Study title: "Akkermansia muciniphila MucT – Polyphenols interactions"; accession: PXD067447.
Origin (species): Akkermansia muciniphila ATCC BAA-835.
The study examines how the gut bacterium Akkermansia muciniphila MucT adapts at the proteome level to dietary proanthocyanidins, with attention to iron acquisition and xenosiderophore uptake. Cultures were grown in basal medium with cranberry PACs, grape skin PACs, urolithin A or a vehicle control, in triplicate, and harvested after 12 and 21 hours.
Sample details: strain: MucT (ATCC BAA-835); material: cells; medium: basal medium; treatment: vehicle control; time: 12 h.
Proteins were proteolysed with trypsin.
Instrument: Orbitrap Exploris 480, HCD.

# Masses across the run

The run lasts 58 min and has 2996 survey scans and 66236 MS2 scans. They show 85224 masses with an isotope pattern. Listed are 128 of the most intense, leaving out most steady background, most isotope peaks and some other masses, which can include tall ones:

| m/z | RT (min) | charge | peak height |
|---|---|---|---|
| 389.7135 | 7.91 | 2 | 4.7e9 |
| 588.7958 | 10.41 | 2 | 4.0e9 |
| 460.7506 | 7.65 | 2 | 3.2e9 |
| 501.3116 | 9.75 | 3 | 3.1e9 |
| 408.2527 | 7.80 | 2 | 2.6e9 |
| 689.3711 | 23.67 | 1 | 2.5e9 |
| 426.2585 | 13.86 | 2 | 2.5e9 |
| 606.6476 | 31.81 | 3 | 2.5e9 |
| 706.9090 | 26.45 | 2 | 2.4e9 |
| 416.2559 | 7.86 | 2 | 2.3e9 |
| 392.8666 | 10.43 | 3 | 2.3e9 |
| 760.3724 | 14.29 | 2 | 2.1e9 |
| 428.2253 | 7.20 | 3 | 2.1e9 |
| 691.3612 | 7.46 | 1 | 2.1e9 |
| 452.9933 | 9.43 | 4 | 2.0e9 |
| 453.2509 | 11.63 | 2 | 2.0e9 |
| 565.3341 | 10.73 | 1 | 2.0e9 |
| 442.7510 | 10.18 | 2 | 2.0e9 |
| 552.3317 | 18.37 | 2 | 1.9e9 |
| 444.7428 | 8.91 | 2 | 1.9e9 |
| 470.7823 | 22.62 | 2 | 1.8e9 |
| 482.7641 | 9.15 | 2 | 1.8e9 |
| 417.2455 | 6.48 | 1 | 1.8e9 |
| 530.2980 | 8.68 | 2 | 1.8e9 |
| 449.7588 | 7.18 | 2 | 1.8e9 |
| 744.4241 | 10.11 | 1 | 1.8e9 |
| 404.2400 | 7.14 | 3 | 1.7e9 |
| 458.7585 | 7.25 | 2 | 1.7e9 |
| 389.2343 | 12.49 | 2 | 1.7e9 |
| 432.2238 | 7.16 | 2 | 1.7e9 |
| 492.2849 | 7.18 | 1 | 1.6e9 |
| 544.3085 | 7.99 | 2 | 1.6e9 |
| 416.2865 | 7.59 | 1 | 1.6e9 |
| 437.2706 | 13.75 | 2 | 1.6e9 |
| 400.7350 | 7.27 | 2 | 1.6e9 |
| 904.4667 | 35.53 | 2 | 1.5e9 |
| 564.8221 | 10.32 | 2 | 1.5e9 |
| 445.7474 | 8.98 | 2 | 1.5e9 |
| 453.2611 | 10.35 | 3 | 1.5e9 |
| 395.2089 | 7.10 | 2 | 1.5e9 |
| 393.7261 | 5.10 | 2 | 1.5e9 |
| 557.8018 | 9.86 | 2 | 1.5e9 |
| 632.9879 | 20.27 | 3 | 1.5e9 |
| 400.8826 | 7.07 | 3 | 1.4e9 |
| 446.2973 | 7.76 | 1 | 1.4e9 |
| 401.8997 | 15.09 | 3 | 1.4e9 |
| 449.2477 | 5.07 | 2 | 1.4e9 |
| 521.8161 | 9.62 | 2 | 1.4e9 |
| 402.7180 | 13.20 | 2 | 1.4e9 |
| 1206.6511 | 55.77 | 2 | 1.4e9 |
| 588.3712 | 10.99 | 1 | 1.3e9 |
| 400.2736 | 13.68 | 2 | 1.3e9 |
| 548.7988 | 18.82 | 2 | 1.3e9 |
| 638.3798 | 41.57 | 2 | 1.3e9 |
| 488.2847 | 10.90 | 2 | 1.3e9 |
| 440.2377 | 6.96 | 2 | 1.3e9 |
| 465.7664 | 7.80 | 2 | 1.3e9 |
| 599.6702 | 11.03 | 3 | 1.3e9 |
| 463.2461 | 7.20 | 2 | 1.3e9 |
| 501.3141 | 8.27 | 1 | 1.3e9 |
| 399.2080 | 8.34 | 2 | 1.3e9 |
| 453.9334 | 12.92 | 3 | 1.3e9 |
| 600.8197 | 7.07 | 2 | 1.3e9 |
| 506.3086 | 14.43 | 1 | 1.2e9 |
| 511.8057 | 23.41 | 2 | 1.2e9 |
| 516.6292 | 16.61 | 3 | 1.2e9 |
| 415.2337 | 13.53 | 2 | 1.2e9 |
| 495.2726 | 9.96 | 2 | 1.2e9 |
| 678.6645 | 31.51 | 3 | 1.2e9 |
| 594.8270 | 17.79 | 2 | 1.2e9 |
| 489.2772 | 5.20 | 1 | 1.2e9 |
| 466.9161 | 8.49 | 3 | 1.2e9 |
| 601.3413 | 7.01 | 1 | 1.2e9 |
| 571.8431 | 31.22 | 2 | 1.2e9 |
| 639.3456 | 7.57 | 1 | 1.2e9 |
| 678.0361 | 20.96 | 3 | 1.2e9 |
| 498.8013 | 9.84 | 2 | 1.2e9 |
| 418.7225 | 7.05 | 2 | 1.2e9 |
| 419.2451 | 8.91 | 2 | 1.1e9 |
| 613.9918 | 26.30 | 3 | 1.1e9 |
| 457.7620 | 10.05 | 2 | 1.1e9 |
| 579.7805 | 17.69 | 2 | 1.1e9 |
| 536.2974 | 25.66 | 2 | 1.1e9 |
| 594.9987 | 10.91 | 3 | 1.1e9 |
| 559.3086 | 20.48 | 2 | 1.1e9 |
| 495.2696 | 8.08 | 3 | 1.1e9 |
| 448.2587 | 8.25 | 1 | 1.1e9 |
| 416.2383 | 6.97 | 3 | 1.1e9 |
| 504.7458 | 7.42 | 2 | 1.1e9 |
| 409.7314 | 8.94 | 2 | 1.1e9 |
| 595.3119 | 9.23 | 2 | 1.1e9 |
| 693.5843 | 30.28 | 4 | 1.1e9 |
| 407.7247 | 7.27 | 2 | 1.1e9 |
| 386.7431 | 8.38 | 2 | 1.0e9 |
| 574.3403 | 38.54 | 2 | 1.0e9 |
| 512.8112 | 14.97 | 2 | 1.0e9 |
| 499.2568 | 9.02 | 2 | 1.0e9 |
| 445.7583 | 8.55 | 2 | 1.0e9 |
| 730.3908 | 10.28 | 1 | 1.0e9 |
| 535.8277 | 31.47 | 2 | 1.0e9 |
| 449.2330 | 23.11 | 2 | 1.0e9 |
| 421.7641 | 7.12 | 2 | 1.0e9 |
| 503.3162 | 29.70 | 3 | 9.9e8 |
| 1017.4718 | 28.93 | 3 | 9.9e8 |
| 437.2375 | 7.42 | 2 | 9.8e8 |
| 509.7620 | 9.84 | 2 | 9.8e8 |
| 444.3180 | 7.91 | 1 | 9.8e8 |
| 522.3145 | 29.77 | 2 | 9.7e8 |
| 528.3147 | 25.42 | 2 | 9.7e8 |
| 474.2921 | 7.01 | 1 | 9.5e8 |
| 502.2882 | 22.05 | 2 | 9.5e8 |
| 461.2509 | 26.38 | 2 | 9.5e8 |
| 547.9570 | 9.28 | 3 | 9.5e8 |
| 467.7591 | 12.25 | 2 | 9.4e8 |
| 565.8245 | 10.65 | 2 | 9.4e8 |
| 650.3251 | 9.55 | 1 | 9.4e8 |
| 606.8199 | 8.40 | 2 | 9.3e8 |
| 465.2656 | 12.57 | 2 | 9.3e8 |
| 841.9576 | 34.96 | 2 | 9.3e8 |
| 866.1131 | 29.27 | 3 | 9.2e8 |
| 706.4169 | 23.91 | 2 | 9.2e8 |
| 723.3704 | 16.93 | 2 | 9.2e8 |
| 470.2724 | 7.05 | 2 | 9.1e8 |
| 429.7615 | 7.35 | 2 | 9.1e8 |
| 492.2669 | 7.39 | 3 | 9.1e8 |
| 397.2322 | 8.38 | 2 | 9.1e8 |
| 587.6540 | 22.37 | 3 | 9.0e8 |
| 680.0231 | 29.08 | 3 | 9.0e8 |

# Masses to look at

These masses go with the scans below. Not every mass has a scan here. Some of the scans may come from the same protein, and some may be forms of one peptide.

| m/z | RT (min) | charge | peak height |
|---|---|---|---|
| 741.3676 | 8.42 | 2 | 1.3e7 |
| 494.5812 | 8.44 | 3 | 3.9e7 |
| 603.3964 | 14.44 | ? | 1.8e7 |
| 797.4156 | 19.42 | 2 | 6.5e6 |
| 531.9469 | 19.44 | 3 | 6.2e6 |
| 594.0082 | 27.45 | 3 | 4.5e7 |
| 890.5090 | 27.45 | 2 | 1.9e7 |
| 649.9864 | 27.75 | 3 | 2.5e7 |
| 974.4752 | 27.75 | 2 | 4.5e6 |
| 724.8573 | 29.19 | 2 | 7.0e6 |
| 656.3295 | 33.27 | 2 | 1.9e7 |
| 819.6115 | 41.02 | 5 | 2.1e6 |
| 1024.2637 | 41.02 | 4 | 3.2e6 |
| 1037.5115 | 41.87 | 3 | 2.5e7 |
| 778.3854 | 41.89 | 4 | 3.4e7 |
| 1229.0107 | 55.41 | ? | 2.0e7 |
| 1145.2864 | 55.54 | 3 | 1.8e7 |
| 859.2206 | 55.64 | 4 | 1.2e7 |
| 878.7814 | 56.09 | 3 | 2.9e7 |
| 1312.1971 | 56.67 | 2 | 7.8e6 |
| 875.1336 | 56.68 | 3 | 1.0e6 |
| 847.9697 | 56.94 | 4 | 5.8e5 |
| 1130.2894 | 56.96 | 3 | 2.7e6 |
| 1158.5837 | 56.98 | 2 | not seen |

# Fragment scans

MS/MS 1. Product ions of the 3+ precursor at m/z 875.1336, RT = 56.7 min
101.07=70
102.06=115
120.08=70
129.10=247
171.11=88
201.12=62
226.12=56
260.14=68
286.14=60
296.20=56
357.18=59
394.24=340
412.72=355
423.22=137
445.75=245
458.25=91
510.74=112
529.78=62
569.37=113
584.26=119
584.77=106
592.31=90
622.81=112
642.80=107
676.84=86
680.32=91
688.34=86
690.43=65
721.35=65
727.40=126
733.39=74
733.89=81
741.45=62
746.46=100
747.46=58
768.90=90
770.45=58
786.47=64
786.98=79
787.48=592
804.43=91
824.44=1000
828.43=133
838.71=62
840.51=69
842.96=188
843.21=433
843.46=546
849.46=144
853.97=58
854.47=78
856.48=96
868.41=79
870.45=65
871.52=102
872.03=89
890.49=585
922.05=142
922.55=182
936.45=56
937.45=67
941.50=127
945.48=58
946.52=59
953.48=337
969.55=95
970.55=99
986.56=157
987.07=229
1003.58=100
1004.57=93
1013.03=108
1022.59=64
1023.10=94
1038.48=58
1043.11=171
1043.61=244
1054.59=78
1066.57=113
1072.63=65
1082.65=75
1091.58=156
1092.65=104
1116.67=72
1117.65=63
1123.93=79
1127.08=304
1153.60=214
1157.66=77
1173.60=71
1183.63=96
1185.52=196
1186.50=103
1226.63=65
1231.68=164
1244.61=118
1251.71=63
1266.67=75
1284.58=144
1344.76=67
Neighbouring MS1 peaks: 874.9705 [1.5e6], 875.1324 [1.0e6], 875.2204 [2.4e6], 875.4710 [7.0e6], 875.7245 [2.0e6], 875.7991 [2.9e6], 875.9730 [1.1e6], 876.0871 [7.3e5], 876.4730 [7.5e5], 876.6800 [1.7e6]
Best match: C(pam)LSALESLGLDALLSIEPPTAPWR 35%
Peaks accounted for: 458.25 y3, 824.44 y7, 412.72 y7(2+), 953.48 y8, 1066.57 y9, 1153.60 y10, 1266.67 y11, 688.34 b6, 945.48 b9, 1173.60 b11, 1244.61 b12, 936.45 y8-NH3, 870.45 b8-H2O, 1226.63 b12-H2O, 260.14 a2, 286.14 internal-GLD, 357.18 internal-GLDA, 102.06 E immonium, 937.45 y8-NH3 iso1

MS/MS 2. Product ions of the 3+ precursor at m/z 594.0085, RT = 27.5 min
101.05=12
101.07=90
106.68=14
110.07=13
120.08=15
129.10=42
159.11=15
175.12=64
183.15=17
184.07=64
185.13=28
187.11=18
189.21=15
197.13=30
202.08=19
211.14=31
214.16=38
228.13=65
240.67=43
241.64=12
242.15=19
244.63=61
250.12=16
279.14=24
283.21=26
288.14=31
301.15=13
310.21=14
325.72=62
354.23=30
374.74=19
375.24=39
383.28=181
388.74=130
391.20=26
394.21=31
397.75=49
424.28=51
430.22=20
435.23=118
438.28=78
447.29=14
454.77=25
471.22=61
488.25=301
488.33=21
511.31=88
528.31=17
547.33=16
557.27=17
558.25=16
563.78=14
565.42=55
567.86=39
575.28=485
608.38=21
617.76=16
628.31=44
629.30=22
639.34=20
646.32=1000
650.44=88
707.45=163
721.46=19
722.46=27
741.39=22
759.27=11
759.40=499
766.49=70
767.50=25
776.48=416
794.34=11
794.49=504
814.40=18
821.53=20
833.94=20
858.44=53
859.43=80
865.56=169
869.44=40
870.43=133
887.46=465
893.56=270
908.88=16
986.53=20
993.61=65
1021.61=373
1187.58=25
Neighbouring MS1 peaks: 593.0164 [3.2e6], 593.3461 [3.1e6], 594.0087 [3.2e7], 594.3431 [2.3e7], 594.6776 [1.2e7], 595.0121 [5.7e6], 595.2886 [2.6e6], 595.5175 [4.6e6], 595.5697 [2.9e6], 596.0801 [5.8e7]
Best match: RLLPIGGSVQIASPSER 99%
Peaks accounted for: 175.12 y1, 391.20 y3, 488.25 y4, 244.63 y4(2+), 575.28 y5, 288.14 y5(2+), 646.32 y6, 759.40 y7, 887.46 y8, 986.53 y9, 383.28 b3, 240.67 b4(2+), 650.44 b6, 325.72 b6(2+), 707.45 b7, 354.23 b7(2+), 794.49 b8, 397.75 b8(2+), 893.56 b9, 1021.61 b10, 511.31 b10(2+), 567.86 b11(2+), 471.22 y4-NH3, 557.27 y5-H2O, 558.25 y5-NH3, 279.14 y5-H2O(2+), 628.31 y6-H2O, 629.30 y6-NH3, 741.39 y7-H2O, 869.44 y8-H2O, 870.43 y8-NH3, 435.23 y8-H2O(2+), 776.48 b8-H2O, 388.74 b8-H2O(2+), 438.28 b9-H2O(2+), 766.49 a8, 865.56 a9, 159.11 internal-SV-CO, 183.15 internal-LP-CO, 184.07 internal-GGS-H2O, 185.13 internal-IA, 187.11 internal-SV, 202.08 internal-GGS, 211.14 internal-LP, 214.16 internal-QI-CO, 228.13 internal-VQ, 242.15 internal-QI, 301.15 internal-GGSV, 101.07 Q immonium

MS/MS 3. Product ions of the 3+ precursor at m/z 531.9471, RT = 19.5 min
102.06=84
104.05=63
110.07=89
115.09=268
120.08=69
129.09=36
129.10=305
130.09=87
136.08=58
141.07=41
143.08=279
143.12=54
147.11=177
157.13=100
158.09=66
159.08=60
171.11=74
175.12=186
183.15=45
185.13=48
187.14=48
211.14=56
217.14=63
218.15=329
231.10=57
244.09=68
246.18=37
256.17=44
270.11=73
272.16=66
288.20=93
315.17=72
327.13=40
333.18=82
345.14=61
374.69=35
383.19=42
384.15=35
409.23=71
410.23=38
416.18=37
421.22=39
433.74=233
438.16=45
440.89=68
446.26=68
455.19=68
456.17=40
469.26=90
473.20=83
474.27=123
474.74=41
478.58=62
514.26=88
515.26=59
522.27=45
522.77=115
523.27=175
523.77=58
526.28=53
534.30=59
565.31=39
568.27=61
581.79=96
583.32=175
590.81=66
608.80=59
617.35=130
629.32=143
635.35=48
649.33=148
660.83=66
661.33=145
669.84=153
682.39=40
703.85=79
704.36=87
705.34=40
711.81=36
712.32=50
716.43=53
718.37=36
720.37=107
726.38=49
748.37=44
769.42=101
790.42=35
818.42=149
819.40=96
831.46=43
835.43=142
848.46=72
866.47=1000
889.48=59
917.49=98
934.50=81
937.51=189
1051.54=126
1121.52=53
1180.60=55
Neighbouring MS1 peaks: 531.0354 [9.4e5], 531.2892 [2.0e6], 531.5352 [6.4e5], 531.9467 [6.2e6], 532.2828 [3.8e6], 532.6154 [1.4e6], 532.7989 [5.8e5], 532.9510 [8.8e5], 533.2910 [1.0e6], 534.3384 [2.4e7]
Best match: AALGTENAPSVHLDAK 99%
Peaks accounted for: 147.11 y1, 218.15 y2, 333.18 y3, 446.26 y4, 583.32 y5, 682.39 y6, 769.42 y7, 866.47 y8, 433.74 y8(2+), 937.51 y9, 469.26 y9(2+), 1051.54 y10, 526.28 y10(2+), 1180.60 y11, 590.81 y11(2+), 669.84 y13(2+), 726.38 y14(2+), 143.08 b2, 256.17 b3, 129.10 y1-H2O, 130.09 y1-NH3, 315.17 y3-H2O, 565.31 y5-H2O, 848.46 y8-H2O, 581.79 y11-H2O(2+), 660.83 y13-H2O(2+), 661.33 y13-NH3(2+), 115.09 a2, 141.07 internal-GT-H2O, 143.12 internal-LG-CO, 157.13 internal-AL-CO, 159.08 internal-GT, 171.11 internal-LG, 185.13 internal-AL, 231.10 internal-TE, 244.09 internal-EN, 327.13 internal-TEN-H2O, 345.14 internal-TEN, 416.18 internal-TENA, 534.30 internal-PSVHL, 649.33 internal-PSVHLD, 102.06 E immonium, 110.07 H immonium

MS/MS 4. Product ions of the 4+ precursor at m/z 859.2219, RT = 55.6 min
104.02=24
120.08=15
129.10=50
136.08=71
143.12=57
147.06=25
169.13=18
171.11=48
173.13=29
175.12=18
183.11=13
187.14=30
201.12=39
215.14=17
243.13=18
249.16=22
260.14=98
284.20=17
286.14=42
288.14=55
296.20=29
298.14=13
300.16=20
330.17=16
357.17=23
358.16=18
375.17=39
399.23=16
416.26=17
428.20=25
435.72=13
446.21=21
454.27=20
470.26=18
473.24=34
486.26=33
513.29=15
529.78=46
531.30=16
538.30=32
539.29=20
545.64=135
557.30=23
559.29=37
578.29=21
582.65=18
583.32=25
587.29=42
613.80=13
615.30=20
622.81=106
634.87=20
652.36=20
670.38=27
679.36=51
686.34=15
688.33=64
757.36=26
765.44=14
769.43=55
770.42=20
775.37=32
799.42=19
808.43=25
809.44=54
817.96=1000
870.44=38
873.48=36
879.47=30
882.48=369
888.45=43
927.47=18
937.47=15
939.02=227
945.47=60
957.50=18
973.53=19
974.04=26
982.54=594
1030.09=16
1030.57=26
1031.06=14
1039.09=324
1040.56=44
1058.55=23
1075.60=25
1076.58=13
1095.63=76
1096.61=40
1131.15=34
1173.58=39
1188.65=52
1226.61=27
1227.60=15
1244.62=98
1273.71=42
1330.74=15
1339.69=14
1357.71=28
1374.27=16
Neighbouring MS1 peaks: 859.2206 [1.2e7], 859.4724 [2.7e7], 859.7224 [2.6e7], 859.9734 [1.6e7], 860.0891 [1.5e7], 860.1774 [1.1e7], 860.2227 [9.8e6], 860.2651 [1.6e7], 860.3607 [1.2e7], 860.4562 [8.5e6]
Best match: C(pam)LSALESLGLDALLSIEPPTAPWRGKVEQIR 75%
Peaks accounted for: 175.12 y1, 416.26 y3, 634.87 y10(2+), 670.38 y11(2+), 769.43 y13(2+), 513.29 y13(3+), 817.96 y14(2+), 545.64 y14(3+), 882.48 y15(2+), 939.02 y16(2+), 982.54 y17(2+), 1039.09 y18(2+), 1095.63 y19(2+), 1188.65 y21(2+), 1273.71 y23(2+), 288.14 b2, 375.17 b3, 446.21 b4, 559.29 b5, 688.33 b6, 775.37 b7, 888.45 b8, 945.47 b9, 1058.55 b10, 1173.58 b11, 1244.62 b12, 1357.71 b13, 809.44 y14-NH3(2+), 873.48 y15-H2O(2+), 973.53 y17-H2O(2+), 974.04 y17-NH3(2+), 1030.57 y18-NH3(2+), 428.20 b4-H2O, 757.36 b7-H2O, 870.44 b8-H2O, 927.47 b9-H2O, 1226.61 b12-H2O, 1339.69 b13-H2O, 147.06 a1, 260.14 a2, 531.30 a5, 143.12 internal-LG-CO, 171.11 internal-LG, 173.13 internal-LS-CO, 183.11 internal-LS-H2O, 201.12 internal-LS, 215.14 internal-LE-CO, 243.13 internal-LE, 284.20 internal-LGL, 286.14 internal-GLD, 300.16 internal-LDA, 330.17 internal-LES, 399.23 internal-LGLD, 470.26 internal-VEQI

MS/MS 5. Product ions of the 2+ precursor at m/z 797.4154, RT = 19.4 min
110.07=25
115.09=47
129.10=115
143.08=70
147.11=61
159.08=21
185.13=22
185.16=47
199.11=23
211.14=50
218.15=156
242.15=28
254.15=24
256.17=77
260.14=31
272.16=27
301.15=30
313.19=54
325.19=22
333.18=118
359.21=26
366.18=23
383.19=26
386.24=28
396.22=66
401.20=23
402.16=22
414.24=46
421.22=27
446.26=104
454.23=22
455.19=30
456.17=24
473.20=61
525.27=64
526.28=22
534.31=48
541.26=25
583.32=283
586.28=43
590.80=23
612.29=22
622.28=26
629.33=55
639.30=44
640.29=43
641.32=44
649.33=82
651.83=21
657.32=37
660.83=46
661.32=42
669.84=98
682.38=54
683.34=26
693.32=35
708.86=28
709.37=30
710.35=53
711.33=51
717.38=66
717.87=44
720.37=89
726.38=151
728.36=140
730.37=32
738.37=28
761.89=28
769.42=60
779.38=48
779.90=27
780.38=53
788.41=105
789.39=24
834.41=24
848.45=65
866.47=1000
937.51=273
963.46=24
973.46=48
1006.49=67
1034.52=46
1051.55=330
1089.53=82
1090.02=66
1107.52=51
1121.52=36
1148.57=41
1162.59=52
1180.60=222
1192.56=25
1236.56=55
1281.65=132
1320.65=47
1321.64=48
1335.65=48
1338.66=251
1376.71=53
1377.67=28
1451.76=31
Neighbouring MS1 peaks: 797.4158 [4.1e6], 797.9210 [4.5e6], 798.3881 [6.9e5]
The same neutral mass as scan 3, at another charge and at about the same time. The peaks in common include that scan's y8, y9, y10, y10(2+), y11, y11(2+), y13(2+) and y14(2+).
Best match: AALGTENAPSVHLDAK 99%
Peaks accounted for: 147.11 y1, 218.15 y2, 333.18 y3, 446.26 y4, 583.32 y5, 682.38 y6, 769.42 y7, 866.47 y8, 937.51 y9, 1051.55 y10, 526.28 y10(2+), 1180.60 y11, 590.80 y11(2+), 1281.65 y12, 641.32 y12(2+), 1338.66 y13, 669.84 y13(2+), 1451.76 y14, 726.38 y14(2+), 761.89 y15(2+), 143.08 b2, 256.17 b3, 313.19 b4, 414.24 b5, 657.32 b7, 728.36 b8, 1148.57 b12, 129.10 y1-H2O, 848.45 y8-H2O, 1034.52 y10-NH3, 1162.59 y11-H2O, 1320.65 y13-H2O, 1321.64 y13-NH3, 660.83 y13-H2O(2+), 661.32 y13-NH3(2+), 717.38 y14-H2O(2+), 717.87 y14-NH3(2+), 396.22 b5-H2O, 525.27 b6-H2O, 639.30 b7-H2O, 640.29 b7-NH3, 710.35 b8-H2O, 711.33 b8-NH3, 115.09 a2, 386.24 a5, 788.41 parent-H2O(2+), 159.08 internal-GT, 185.13 internal-AL, 242.15 internal-ALG, 254.15 internal-LGT-H2O, 272.16 internal-LGT, 366.18 internal-HLD, 401.20 internal-LGTE, 402.16 internal-GTEN, 421.22 internal-PSVH, 534.31 internal-PSVHL, 649.33 internal-PSVHLD, 110.07 H immonium
Apparently also in the isolation window: MKVETFETPQDAAK (2+, m/z 797.89): 260.14 b2, 359.21 b3, 629.33 y6, 730.37 y7, 1335.65 y12

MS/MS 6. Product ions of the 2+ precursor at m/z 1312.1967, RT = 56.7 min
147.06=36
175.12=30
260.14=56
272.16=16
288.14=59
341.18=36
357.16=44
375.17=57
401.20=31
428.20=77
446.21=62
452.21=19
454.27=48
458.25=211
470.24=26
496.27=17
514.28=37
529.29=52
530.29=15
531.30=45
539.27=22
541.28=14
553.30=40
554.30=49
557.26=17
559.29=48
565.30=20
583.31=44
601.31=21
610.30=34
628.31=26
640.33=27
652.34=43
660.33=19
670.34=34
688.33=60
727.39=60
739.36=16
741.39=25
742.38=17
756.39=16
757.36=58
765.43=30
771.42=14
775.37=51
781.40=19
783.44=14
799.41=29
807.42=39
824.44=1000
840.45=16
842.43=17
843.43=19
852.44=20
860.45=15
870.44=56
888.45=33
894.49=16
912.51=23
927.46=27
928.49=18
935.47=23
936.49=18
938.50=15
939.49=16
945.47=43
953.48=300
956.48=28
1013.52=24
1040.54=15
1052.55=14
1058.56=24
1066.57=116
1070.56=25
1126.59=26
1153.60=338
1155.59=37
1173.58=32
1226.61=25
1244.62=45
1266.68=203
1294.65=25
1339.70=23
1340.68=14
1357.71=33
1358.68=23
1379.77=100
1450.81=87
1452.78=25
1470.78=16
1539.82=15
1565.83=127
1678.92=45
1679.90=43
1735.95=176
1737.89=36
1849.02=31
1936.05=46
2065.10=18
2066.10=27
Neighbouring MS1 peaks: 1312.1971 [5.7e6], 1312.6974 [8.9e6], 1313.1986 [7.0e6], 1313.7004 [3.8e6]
Best match: C(pam)LSALESLGLDALLSIEPPTAPWR 75%
Peaks accounted for: 175.12 y1, 458.25 y3, 529.29 y4, 727.39 y6, 824.44 y7, 953.48 y8, 1066.57 y9, 1153.60 y10, 1266.68 y11, 1379.77 y12, 1450.81 y13, 1565.83 y14, 1678.92 y15, 1735.95 y16, 1849.02 y17, 1936.05 y18, 2065.10 y19, 288.14 b2, 375.17 b3, 446.21 b4, 559.29 b5, 688.33 b6, 775.37 b7, 888.45 b8, 945.47 b9, 1058.56 b10, 1173.58 b11, 1244.62 b12, 1357.71 b13, 1470.78 b14, 807.42 y7-NH3, 935.47 y8-H2O, 357.16 b3-H2O, 428.20 b4-H2O, 541.28 b5-H2O, 757.36 b7-H2O, 870.44 b8-H2O, 927.46 b9-H2O, 1040.54 b10-H2O, 1226.61 b12-H2O, 1339.70 b13-H2O, 1452.78 b14-H2O, 1539.82 b15-H2O, 147.06 a1, 260.14 a2, 531.30 a5, 860.45 a8, 272.16 internal-LSA, 401.20 internal-SALE, 2066.10 y19 iso1

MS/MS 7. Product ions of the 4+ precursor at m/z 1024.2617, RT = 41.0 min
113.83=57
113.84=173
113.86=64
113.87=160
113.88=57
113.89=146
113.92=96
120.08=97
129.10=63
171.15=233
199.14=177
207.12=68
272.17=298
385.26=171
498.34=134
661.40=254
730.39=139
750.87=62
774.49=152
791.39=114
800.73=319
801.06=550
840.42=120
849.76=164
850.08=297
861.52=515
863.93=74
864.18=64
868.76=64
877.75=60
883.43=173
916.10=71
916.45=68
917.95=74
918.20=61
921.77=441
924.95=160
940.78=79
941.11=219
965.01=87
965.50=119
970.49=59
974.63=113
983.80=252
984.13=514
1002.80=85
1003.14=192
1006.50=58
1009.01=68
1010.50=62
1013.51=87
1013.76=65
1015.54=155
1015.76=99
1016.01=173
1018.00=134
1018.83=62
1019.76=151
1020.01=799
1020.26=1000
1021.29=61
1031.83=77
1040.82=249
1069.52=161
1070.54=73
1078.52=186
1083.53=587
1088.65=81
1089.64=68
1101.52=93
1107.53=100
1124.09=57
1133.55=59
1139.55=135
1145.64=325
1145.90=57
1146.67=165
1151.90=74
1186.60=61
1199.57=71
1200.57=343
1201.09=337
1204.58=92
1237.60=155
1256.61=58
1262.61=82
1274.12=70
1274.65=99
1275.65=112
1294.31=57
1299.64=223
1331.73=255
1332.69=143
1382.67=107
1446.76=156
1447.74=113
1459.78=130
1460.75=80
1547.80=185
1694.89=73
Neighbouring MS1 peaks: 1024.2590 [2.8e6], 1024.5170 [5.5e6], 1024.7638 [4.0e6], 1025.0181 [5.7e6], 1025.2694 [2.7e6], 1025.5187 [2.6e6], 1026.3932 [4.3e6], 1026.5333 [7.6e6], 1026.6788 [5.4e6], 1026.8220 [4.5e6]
Best match: VVLDTDNARFGGFGRQDVSMPHFTDGEGNLSLYLLPR 99%
Peaks accounted for: 272.17 y2, 385.26 y3, 498.34 y4, 661.40 y5, 774.49 y6, 861.52 y7, 1088.65 y9, 1331.73 y12, 1446.76 y13, 1547.80 y14, 1694.89 y15, 965.01 y17(2+), 199.14 b2, 924.95 b17(2+), 1018.00 b19(2+), 1083.53 b20(2+), 1200.57 b22(2+), 800.73 b22(3+), 1274.12 b23(2+), 849.76 b23(3+), 883.43 b24(3+), 921.77 b25(3+), 940.78 b26(3+), 983.80 b27(3+), 1002.80 b28(3+), 1040.82 b29(3+), 1078.52 b30(3+), 1107.53 b31(3+), 1199.57 b33(3+), 916.45 b17-NH3(2+), 965.50 b18-H2O(2+), 1009.01 b19-H2O(2+), 171.15 a2, 1019.76 parent-H2O(4+), 1020.01 parent-NH3(4+), 120.08 F immonium, 941.11 b26(3+) iso1, 984.13 b27(3+) iso1, 1020.26 parent-NH3(4+) iso1

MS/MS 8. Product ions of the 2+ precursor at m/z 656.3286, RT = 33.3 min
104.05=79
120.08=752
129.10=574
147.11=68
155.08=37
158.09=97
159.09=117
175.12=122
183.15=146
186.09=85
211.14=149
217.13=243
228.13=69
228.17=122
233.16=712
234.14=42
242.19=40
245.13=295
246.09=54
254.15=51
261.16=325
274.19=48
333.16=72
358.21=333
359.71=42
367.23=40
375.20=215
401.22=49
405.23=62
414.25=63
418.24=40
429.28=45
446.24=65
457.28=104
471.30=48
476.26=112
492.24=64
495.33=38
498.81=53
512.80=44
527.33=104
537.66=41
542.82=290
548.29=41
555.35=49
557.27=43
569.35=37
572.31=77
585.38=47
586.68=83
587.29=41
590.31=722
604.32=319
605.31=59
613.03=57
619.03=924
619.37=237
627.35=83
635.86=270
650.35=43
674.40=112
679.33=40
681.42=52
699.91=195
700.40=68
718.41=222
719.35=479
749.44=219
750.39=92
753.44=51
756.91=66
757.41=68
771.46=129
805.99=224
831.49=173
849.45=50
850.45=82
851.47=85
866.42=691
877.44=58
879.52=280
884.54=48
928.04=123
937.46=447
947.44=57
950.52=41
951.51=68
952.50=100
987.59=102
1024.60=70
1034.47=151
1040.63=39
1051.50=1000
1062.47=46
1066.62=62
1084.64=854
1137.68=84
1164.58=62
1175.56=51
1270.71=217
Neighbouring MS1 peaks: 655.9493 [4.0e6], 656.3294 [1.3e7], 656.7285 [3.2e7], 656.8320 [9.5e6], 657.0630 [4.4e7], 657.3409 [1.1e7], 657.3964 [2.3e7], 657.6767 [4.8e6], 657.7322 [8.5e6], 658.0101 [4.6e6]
Best match: FLNAFDQAMVR 99%
Peaks accounted for: 175.12 y1, 274.19 y2, 405.23 y3, 476.26 y4, 604.32 y5, 719.35 y6, 866.42 y7, 937.46 y8, 1051.50 y9, 1164.58 y10, 261.16 b2, 375.20 b3, 446.24 b4, 158.09 y1-NH3, 587.29 y5-NH3, 1034.47 y9-NH3, 233.16 a2, 418.24 a4, 333.16 internal-NAF, 104.05 M immonium, 120.08 F immonium
Apparently also in the isolation window: IPFIVKWPGVIKPGTTSK (3+, m/z 656.73): 147.11 y1, 211.14 b2, 234.14 y2, 358.21 b3, 471.30 b4, 590.31 y6, 718.41 y7, 831.49 y8, 884.54 b7, 987.59 y10, 1084.64 y11, 1137.68 b10, 1270.71 y12

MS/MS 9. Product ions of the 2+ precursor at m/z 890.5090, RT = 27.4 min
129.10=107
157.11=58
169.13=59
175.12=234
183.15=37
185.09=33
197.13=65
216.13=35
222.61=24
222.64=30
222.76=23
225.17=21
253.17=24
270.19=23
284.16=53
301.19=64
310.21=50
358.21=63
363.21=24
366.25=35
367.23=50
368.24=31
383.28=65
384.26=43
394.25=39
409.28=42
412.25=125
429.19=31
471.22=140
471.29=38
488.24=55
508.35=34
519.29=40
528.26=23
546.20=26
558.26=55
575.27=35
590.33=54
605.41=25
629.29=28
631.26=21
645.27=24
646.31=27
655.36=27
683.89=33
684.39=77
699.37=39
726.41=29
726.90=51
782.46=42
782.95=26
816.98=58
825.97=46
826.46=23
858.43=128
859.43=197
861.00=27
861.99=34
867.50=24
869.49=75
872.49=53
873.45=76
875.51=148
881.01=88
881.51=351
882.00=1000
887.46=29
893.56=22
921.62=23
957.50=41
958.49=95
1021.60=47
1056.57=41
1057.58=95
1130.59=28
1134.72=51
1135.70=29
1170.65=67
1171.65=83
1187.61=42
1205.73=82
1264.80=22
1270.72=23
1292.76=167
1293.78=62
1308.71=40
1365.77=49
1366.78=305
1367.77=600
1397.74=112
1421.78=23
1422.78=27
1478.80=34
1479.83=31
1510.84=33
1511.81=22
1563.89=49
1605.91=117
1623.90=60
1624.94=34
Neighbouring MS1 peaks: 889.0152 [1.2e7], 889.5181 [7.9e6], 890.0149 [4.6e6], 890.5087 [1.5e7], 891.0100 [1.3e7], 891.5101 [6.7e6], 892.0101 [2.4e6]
Same neutral mass as scan 2, at another charge and at about the same time. The peaks in common include that scan's b3, b9, b10, y1, y4, y5, y6 and y8.
Best match: RLLPIGGSVQIASPSER 99%
Peaks accounted for: 175.12 y1, 488.24 y4, 575.27 y5, 646.31 y6, 887.46 y8, 1130.59 y11, 1187.61 y12, 1397.74 y14, 699.37 y14(2+), 1510.84 y15, 1623.90 y16, 270.19 b2, 383.28 b3, 893.56 b9, 1021.60 b10, 1134.72 b11, 1205.73 b12, 1292.76 b13, 1605.91 b16, 157.11 y1-H2O, 471.22 y4-NH3, 558.26 y5-NH3, 629.29 y6-NH3, 253.17 b2-NH3, 366.25 b3-NH3, 881.51 parent-H2O(2+), 882.00 parent-NH3(2+)
Apparently also in the isolation window: KSPVPVLVVPVTREEQ (2+, m/z 889.01): 216.13 b2, 412.25 b4, 858.43 y7, 957.50 y8, 1056.57 y9, 1365.77 y12

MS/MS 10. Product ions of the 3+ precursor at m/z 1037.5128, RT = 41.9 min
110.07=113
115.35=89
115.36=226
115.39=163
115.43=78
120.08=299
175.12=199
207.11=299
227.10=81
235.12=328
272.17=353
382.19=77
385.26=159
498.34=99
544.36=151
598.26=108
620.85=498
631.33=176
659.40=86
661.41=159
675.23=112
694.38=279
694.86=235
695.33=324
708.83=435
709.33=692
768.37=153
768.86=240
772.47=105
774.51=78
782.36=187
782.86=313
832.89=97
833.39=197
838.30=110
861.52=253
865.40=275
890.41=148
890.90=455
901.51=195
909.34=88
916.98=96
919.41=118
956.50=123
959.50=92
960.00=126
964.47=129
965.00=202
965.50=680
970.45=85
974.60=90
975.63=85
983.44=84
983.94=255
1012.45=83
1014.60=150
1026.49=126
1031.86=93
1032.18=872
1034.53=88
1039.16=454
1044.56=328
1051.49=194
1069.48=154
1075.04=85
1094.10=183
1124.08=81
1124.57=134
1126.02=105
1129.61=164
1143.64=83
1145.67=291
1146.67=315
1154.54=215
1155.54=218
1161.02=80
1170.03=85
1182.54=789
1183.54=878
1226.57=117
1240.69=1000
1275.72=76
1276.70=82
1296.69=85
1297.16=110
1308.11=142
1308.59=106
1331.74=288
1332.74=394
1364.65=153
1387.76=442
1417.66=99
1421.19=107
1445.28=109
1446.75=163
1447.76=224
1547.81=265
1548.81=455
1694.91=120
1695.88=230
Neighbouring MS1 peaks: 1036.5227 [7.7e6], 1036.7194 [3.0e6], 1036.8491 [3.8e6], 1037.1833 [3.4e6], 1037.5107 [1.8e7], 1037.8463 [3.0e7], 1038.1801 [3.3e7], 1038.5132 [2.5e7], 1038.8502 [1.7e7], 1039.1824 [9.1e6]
Compared with scan 7, the neutral mass is about 983.50 Da lighter. The peaks in common include that scan's y3, y4, y5, y7, y12, y13, y14 and y17(2+). Shifted by that mass, divided by the ion's charge: scan 7's b22(2+) to 708.83 (b13(2+) here), b23(2+) to 782.36 (b14(2+) here).
Best match: FGGFGRQDVSMPHFTDGEGNLSLYLLPR 99%
Peaks accounted for: 175.12 y1, 272.17 y2, 385.26 y3, 498.34 y4, 661.41 y5, 861.52 y7, 974.60 y8, 1145.67 y10, 1331.74 y12, 1446.75 y13, 1547.81 y14, 965.00 y17(2+), 865.40 b8, 964.47 b9, 1051.49 b10, 1182.54 b11, 708.83 b13(2+), 782.36 b14(2+), 832.89 b15(2+), 890.41 b16(2+), 983.44 b18(2+), 1154.54 a11, 382.19 internal-PHF, 598.26 internal-PHFTD, 110.07 H immonium, 120.08 F immonium, 709.33 b13(2+) iso1, 782.86 b14(2+) iso1, 1146.67 y10 iso1, 1155.54 a11 iso1, 1183.54 b11 iso1, 1332.74 y12 iso1, 1447.76 y13 iso1, 1548.81 y14 iso1
Apparently also in the isolation window: SFDGNGNYAVGISDQSIFPEIELDQIKR (3+, m/z 1038.18): 544.36 y4, 772.47 y6, 901.51 y7, 1014.60 y8, 1143.64 y9, 1240.69 y10, 1387.76 y11

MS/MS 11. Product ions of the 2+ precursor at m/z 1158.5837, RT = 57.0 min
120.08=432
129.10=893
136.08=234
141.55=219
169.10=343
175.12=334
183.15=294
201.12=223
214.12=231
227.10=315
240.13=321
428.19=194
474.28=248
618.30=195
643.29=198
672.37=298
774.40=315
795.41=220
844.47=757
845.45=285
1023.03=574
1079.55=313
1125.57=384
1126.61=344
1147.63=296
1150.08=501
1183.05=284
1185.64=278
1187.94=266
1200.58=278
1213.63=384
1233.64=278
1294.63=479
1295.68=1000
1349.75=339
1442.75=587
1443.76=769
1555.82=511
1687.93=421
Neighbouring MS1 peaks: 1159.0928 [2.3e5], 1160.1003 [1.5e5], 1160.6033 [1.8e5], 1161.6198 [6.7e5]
Best match: MNNNSSILFGLFDEFLWIR 90%
Peaks accounted for: 175.12 y1, 474.28 y3, 1125.57 y8, 1295.68 y10, 1442.75 y11, 1555.82 y12, 120.08 F immonium, 1443.76 y11 iso1

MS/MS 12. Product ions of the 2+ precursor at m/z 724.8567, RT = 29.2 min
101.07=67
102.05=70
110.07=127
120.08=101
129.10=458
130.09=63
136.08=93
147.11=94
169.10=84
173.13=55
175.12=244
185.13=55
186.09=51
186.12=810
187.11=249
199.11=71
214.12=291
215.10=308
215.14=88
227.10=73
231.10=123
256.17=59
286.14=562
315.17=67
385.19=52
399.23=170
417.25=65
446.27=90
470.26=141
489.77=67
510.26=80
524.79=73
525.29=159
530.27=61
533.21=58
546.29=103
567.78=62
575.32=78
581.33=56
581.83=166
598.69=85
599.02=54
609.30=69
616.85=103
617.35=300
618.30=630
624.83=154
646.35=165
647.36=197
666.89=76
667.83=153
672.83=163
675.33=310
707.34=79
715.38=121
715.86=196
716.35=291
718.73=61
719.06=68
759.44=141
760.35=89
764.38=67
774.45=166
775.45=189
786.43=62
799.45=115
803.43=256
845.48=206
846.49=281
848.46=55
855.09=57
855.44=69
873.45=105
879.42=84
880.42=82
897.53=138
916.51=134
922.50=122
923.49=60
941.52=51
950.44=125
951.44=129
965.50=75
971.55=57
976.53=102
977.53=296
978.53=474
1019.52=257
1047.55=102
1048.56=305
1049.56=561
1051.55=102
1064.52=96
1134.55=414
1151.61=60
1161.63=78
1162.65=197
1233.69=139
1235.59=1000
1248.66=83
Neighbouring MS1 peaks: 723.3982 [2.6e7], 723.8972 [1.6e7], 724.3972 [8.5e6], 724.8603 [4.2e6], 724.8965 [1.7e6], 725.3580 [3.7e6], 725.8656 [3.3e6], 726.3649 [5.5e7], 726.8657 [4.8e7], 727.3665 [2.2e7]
Best match: NVTDCLKEELER 99%
Peaks accounted for: 175.12 y1, 417.25 y3, 546.29 y4, 675.33 y5, 803.43 y6, 916.51 y7, 1019.52 y8, 510.26 y8(2+), 1134.55 y9, 567.78 y9(2+), 1235.59 y10, 618.30 y10(2+), 667.83 y11(2+), 214.12 b2, 315.17 b3, 533.21 b5, 609.30 y10-H2O(2+), 186.12 a2, 715.86 parent-H2O(2+), 716.35 parent-NH3(2+), 102.05 E immonium
Apparently also in the isolation window: FRPETELVSAEQKAAFDRMQPELAAPVRDGQK (5+, m/z 723.77): 147.11 y1, 530.27 b4, 799.45 y7, 873.45 b7, 941.52 y9

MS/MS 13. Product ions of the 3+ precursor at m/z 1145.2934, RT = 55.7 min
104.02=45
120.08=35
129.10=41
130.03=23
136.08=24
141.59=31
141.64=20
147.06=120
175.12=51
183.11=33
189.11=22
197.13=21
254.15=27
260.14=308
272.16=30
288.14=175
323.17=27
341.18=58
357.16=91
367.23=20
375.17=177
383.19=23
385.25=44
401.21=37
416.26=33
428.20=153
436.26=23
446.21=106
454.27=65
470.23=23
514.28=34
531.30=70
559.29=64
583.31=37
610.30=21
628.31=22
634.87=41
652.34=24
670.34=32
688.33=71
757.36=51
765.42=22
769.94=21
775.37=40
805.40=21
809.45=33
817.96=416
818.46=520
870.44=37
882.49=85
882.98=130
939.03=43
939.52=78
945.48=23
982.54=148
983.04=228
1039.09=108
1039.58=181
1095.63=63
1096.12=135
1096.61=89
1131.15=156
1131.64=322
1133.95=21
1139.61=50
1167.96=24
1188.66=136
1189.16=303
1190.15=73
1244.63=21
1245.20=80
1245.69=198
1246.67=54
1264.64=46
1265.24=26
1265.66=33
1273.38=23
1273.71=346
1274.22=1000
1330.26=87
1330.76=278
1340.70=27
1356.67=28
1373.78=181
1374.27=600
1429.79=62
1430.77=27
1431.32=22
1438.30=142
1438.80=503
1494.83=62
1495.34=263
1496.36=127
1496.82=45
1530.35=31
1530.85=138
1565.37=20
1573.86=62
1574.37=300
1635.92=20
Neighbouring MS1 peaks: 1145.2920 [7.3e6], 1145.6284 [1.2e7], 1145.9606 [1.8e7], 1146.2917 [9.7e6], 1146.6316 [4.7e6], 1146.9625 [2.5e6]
Best match: C(pam)LSALESLGLDALLSIEPPTAPWRGKVEQIR 70%
Peaks accounted for: 175.12 y1, 416.26 y3, 634.87 y10(2+), 817.96 y14(2+), 882.49 y15(2+), 939.03 y16(2+), 982.54 y17(2+), 1039.09 y18(2+), 1095.63 y19(2+), 1131.15 y20(2+), 1188.66 y21(2+), 1245.20 y22(2+), 1273.71 y23(2+), 1330.26 y24(2+), 1373.78 y25(2+), 1438.30 y26(2+), 1494.83 y27(2+), 1530.35 y28(2+), 288.14 b2, 375.17 b3, 446.21 b4, 559.29 b5, 688.33 b6, 775.37 b7, 945.48 b9, 1244.63 b12, 1573.86 b29(2+), 809.45 y14-NH3(2+), 1429.79 y26-NH3(2+), 1565.37 y29-NH3(2+), 357.16 b3-H2O, 428.20 b4-H2O, 757.36 b7-H2O, 870.44 b8-H2O, 147.06 a1, 260.14 a2, 531.30 a5, 1139.61 parent-NH3(3+), 254.15 internal-LSA-H2O, 272.16 internal-LSA, 385.25 internal-LSAL, 401.21 internal-SALE, 818.46 y14(2+) iso1, 939.52 y16(2+) iso1, 983.04 y17(2+) iso1, 1039.58 y18(2+) iso1, 1096.12 y19(2+) iso1, 1131.64 y20(2+) iso1, 1189.16 y21(2+) iso1, 1274.22 y23(2+) iso1

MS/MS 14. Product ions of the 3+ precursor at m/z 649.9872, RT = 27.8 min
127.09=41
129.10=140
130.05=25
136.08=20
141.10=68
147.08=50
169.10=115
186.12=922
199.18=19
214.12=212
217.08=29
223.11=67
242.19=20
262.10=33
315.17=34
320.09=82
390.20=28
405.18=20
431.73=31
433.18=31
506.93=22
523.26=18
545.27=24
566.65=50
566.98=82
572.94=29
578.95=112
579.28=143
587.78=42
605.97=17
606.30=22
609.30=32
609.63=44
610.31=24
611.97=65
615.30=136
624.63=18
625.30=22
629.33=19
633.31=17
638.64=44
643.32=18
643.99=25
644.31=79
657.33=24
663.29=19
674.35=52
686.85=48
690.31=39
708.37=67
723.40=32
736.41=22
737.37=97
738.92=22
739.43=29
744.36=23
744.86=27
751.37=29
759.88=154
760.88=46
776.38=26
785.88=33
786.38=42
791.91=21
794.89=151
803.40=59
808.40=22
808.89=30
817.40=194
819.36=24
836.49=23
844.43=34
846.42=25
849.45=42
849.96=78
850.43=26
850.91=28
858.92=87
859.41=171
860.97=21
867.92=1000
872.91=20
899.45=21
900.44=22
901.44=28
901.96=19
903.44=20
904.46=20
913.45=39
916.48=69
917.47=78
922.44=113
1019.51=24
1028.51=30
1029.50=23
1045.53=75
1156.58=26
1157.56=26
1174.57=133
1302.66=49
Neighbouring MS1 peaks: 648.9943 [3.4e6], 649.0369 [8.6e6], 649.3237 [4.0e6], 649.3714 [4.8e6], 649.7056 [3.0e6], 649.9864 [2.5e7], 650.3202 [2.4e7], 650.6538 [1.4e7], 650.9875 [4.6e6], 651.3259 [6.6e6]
Compared with scan 12, the neutral mass is about 499.24 Da heavier. Shared peaks include scan 12's b2 and b3. Shifted by that mass: that scan's y1 to 674.35 (y5 here), y3 to 916.48 (y7 here), y4 to 1045.53 (y8 here), y5 to 1174.57 (y9 here), y6 to 1302.66 (y10 here).
Best match: NVTDCLKEELERQKDQ 99%
Peaks accounted for: 147.08 y1, 262.10 y2, 390.20 y3, 674.35 y5, 803.40 y6, 916.48 y7, 1045.53 y8, 523.26 y8(2+), 1174.57 y9, 587.78 y9(2+), 1302.66 y10, 708.37 y11(2+), 759.88 y12(2+), 817.40 y13(2+), 867.92 y14(2+), 578.95 y14(3+), 917.47 y15(2+), 611.97 y15(3+), 214.12 b2, 315.17 b3, 901.44 b15(2+), 130.05 y1-NH3, 657.33 y5-NH3, 786.38 y6-NH3, 899.45 y7-NH3, 1028.51 y8-NH3, 579.28 y9-NH3(2+), 643.32 y10-NH3(2+), 751.37 y12-NH3(2+), 808.40 y13-H2O(2+), 808.89 y13-NH3(2+), 858.92 y14-H2O(2+), 859.41 y14-NH3(2+), 186.12 a2, 643.99 parent-H2O(3+), 644.31 parent-NH3(3+), 217.08 internal-TD, 242.19 internal-LK, 320.09 internal-TDC, 433.18 internal-TDCL, 900.44 y7-NH3 iso1

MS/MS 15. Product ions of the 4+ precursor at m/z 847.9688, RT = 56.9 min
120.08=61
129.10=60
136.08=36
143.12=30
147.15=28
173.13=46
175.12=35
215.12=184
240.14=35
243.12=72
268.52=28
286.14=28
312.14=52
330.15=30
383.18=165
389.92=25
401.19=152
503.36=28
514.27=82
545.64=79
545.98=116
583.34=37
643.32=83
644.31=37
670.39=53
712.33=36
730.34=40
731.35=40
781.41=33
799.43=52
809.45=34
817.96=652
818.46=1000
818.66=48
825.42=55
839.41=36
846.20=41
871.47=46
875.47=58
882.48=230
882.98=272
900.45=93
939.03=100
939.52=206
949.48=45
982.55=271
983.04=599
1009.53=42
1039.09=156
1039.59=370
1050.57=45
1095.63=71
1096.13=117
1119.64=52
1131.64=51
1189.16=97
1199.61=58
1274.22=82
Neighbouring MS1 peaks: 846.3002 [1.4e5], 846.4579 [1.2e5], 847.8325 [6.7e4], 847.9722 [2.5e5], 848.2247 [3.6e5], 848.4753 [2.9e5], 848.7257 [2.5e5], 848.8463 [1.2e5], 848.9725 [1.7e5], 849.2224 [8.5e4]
Best match: (+26)-CLSALESLGLDALLSIEPPTAPWRGKVEQIR 90%
Peaks accounted for: 175.12 y1, 670.39 y11(2+), 817.96 y14(2+), 545.64 y14(3+), 882.48 y15(2+), 939.03 y16(2+), 982.55 y17(2+), 1039.09 y18(2+), 1095.63 y19(2+), 243.12 b2, 330.15 b3, 401.19 b4, 514.27 b5, 643.32 b6, 730.34 b7, 900.45 b9, 1199.61 b12, 809.45 y14-NH3(2+), 312.14 b3-H2O, 383.18 b4-H2O, 712.33 b7-H2O, 825.42 b8-H2O, 215.12 a2, 286.14 internal-GLD, 545.98 y14(3+) iso1, 818.46 y14(2+) iso1, 882.98 y15(2+) iso1, 939.52 y16(2+) iso1, 983.04 y17(2+) iso1, 1039.59 y18(2+) iso1, 1096.13 y19(2+) iso1

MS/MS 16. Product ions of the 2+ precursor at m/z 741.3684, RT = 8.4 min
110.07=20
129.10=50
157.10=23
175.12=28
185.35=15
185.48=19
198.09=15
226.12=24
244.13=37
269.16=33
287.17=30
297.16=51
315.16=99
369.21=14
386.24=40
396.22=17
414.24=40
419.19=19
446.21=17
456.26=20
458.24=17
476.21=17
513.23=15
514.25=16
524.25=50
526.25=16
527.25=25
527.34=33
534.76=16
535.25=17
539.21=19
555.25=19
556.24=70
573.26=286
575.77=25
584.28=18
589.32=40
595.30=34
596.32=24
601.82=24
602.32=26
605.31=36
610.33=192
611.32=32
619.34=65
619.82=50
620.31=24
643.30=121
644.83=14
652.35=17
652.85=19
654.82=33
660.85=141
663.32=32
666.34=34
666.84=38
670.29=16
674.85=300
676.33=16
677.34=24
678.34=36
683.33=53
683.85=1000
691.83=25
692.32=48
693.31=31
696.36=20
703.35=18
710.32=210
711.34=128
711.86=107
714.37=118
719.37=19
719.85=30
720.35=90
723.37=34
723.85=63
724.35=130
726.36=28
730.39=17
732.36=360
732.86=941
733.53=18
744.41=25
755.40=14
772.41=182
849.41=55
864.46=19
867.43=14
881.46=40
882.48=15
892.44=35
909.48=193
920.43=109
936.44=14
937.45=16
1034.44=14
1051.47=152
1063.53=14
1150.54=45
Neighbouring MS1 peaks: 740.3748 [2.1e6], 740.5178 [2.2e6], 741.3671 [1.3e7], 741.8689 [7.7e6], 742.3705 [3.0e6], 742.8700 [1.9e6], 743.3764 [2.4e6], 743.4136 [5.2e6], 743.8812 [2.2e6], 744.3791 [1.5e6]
Best match: VGSAVMARHPGRED 99%
Peaks accounted for: 419.19 y3, 476.21 y4, 573.26 y5, 710.32 y6, 937.45 y8, 534.76 y9(2+), 584.28 y10(2+), 619.82 y11(2+), 663.32 y12(2+), 691.83 y13(2+), 157.10 b2, 244.13 b3, 315.16 b4, 414.24 b5, 772.41 b8, 909.48 b9, 1063.53 b11, 610.33 b12(2+), 674.85 b13(2+), 555.25 y5-H2O, 556.24 y5-NH3, 692.32 y6-H2O, 693.31 y6-NH3, 849.41 y7-NH3, 920.43 y8-NH3, 1051.47 y9-NH3, 526.25 y9-NH3(2+), 1150.54 y10-NH3, 575.77 y10-NH3(2+), 654.82 y12-NH3(2+), 683.33 y13-NH3(2+), 226.12 b3-H2O, 297.16 b4-H2O, 396.22 b5-H2O, 755.40 b8-NH3, 892.44 b9-NH3, 601.82 b12-NH3(2+), 666.34 b13-NH3(2+), 129.10 a2, 287.17 a4, 386.24 a5, 744.41 a8, 732.36 parent-H2O(2+), 732.86 parent-NH3(2+), 110.07 H immonium, 602.32 b12-NH3(2+) iso1, 666.84 b13-NH3(2+) iso1

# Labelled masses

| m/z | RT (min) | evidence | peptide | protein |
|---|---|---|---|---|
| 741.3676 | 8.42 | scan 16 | VGSAVMARHPGRED | 1,4-alpha-glucan branching enzyme (B2UML3) |
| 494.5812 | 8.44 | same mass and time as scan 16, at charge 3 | VGSAVMARHPGRED | 1,4-alpha-glucan branching enzyme (B2UML3) |
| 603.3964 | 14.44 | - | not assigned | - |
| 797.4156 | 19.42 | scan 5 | AALGTENAPSVHLDAK | Sulfate transporter/antisigma-factor antagonist STAS (B2UR63) |
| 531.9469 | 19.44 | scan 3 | AALGTENAPSVHLDAK | Sulfate transporter/antisigma-factor antagonist STAS (B2UR63) |
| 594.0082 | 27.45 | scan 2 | RLLPIGGSVQIASPSER | Sulfate transporter/antisigma-factor antagonist STAS (B2UR63) |
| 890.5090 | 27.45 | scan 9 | RLLPIGGSVQIASPSER | Sulfate transporter/antisigma-factor antagonist STAS (B2UR63) |
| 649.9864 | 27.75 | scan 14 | NVTDCLKEELERQKDQ | Sulfate transporter/antisigma-factor antagonist STAS (B2UR63) |
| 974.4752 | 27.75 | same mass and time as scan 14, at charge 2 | NVTDCLKEELERQKDQ | Sulfate transporter/antisigma-factor antagonist STAS (B2UR63) |
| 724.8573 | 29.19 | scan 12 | NVTDCLKEELER | Sulfate transporter/antisigma-factor antagonist STAS (B2UR63) |
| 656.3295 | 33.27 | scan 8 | FLNAFDQAMVR | 1,4-alpha-glucan branching enzyme (B2UML3) |
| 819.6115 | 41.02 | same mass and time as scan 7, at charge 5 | VVLDTDNARFGGFGRQDVSMPHFTDGEGNLSLYLLPR | 1,4-alpha-glucan branching enzyme (B2UML3) |
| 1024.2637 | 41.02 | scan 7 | VVLDTDNARFGGFGRQDVSMPHFTDGEGNLSLYLLPR | 1,4-alpha-glucan branching enzyme (B2UML3) |
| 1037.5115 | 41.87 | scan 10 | FGGFGRQDVSMPHFTDGEGNLSLYLLPR | 1,4-alpha-glucan branching enzyme (B2UML3) |
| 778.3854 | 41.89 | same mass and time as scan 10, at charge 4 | FGGFGRQDVSMPHFTDGEGNLSLYLLPR | 1,4-alpha-glucan branching enzyme (B2UML3) |
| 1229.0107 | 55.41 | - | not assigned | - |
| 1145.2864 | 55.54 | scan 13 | C(pam)LSALESLGLDALLSIEPPTAPWRGKVEQIR (uncertain) | Sulfate transporter/antisigma-factor antagonist STAS (B2UR63), if the peptide is right |
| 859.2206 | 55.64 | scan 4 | C(pam)LSALESLGLDALLSIEPPTAPWRGKVEQIR (uncertain) | Sulfate transporter/antisigma-factor antagonist STAS (B2UR63), if the peptide is right |
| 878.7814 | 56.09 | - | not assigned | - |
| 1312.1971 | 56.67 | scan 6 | C(pam)LSALESLGLDALLSIEPPTAPWR (uncertain) | Sulfate transporter/antisigma-factor antagonist STAS (B2UR63), if the peptide is right |
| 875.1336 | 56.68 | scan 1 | C(pam)LSALESLGLDALLSIEPPTAPWR (only a guess) | Sulfate transporter/antisigma-factor antagonist STAS (B2UR63), if the peptide is right |
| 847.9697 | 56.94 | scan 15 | (+26)-CLSALESLGLDALLSIEPPTAPWRGKVEQIR | Sulfate transporter/antisigma-factor antagonist STAS (B2UR63) |
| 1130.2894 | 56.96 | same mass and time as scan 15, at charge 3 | (+26)-CLSALESLGLDALLSIEPPTAPWRGKVEQIR | Sulfate transporter/antisigma-factor antagonist STAS (B2UR63) |
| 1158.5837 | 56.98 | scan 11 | MNNNSSILFGLFDEFLWIR | Sulfate transporter/antisigma-factor antagonist STAS (B2UR63) |

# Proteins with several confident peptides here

- Scans 2, 3, 5, 9, 11, 12, 14 and 15: 6 peptides of Sulfate transporter/antisigma-factor antagonist STAS (Amuc_1122, B2UR63). These scans cover residues 1-19, 71-134 and 160-175 of its 175 residues. Scans 1, 4, 6 and 13 may belong here too.
- Scans 7, 8, 10 and 16: 4 peptides of 1,4-alpha-glucan branching enzyme (Amuc_1751, B2UML3). These scans cover residues 552-562, 621-657 and 665-678 of its 678 residues.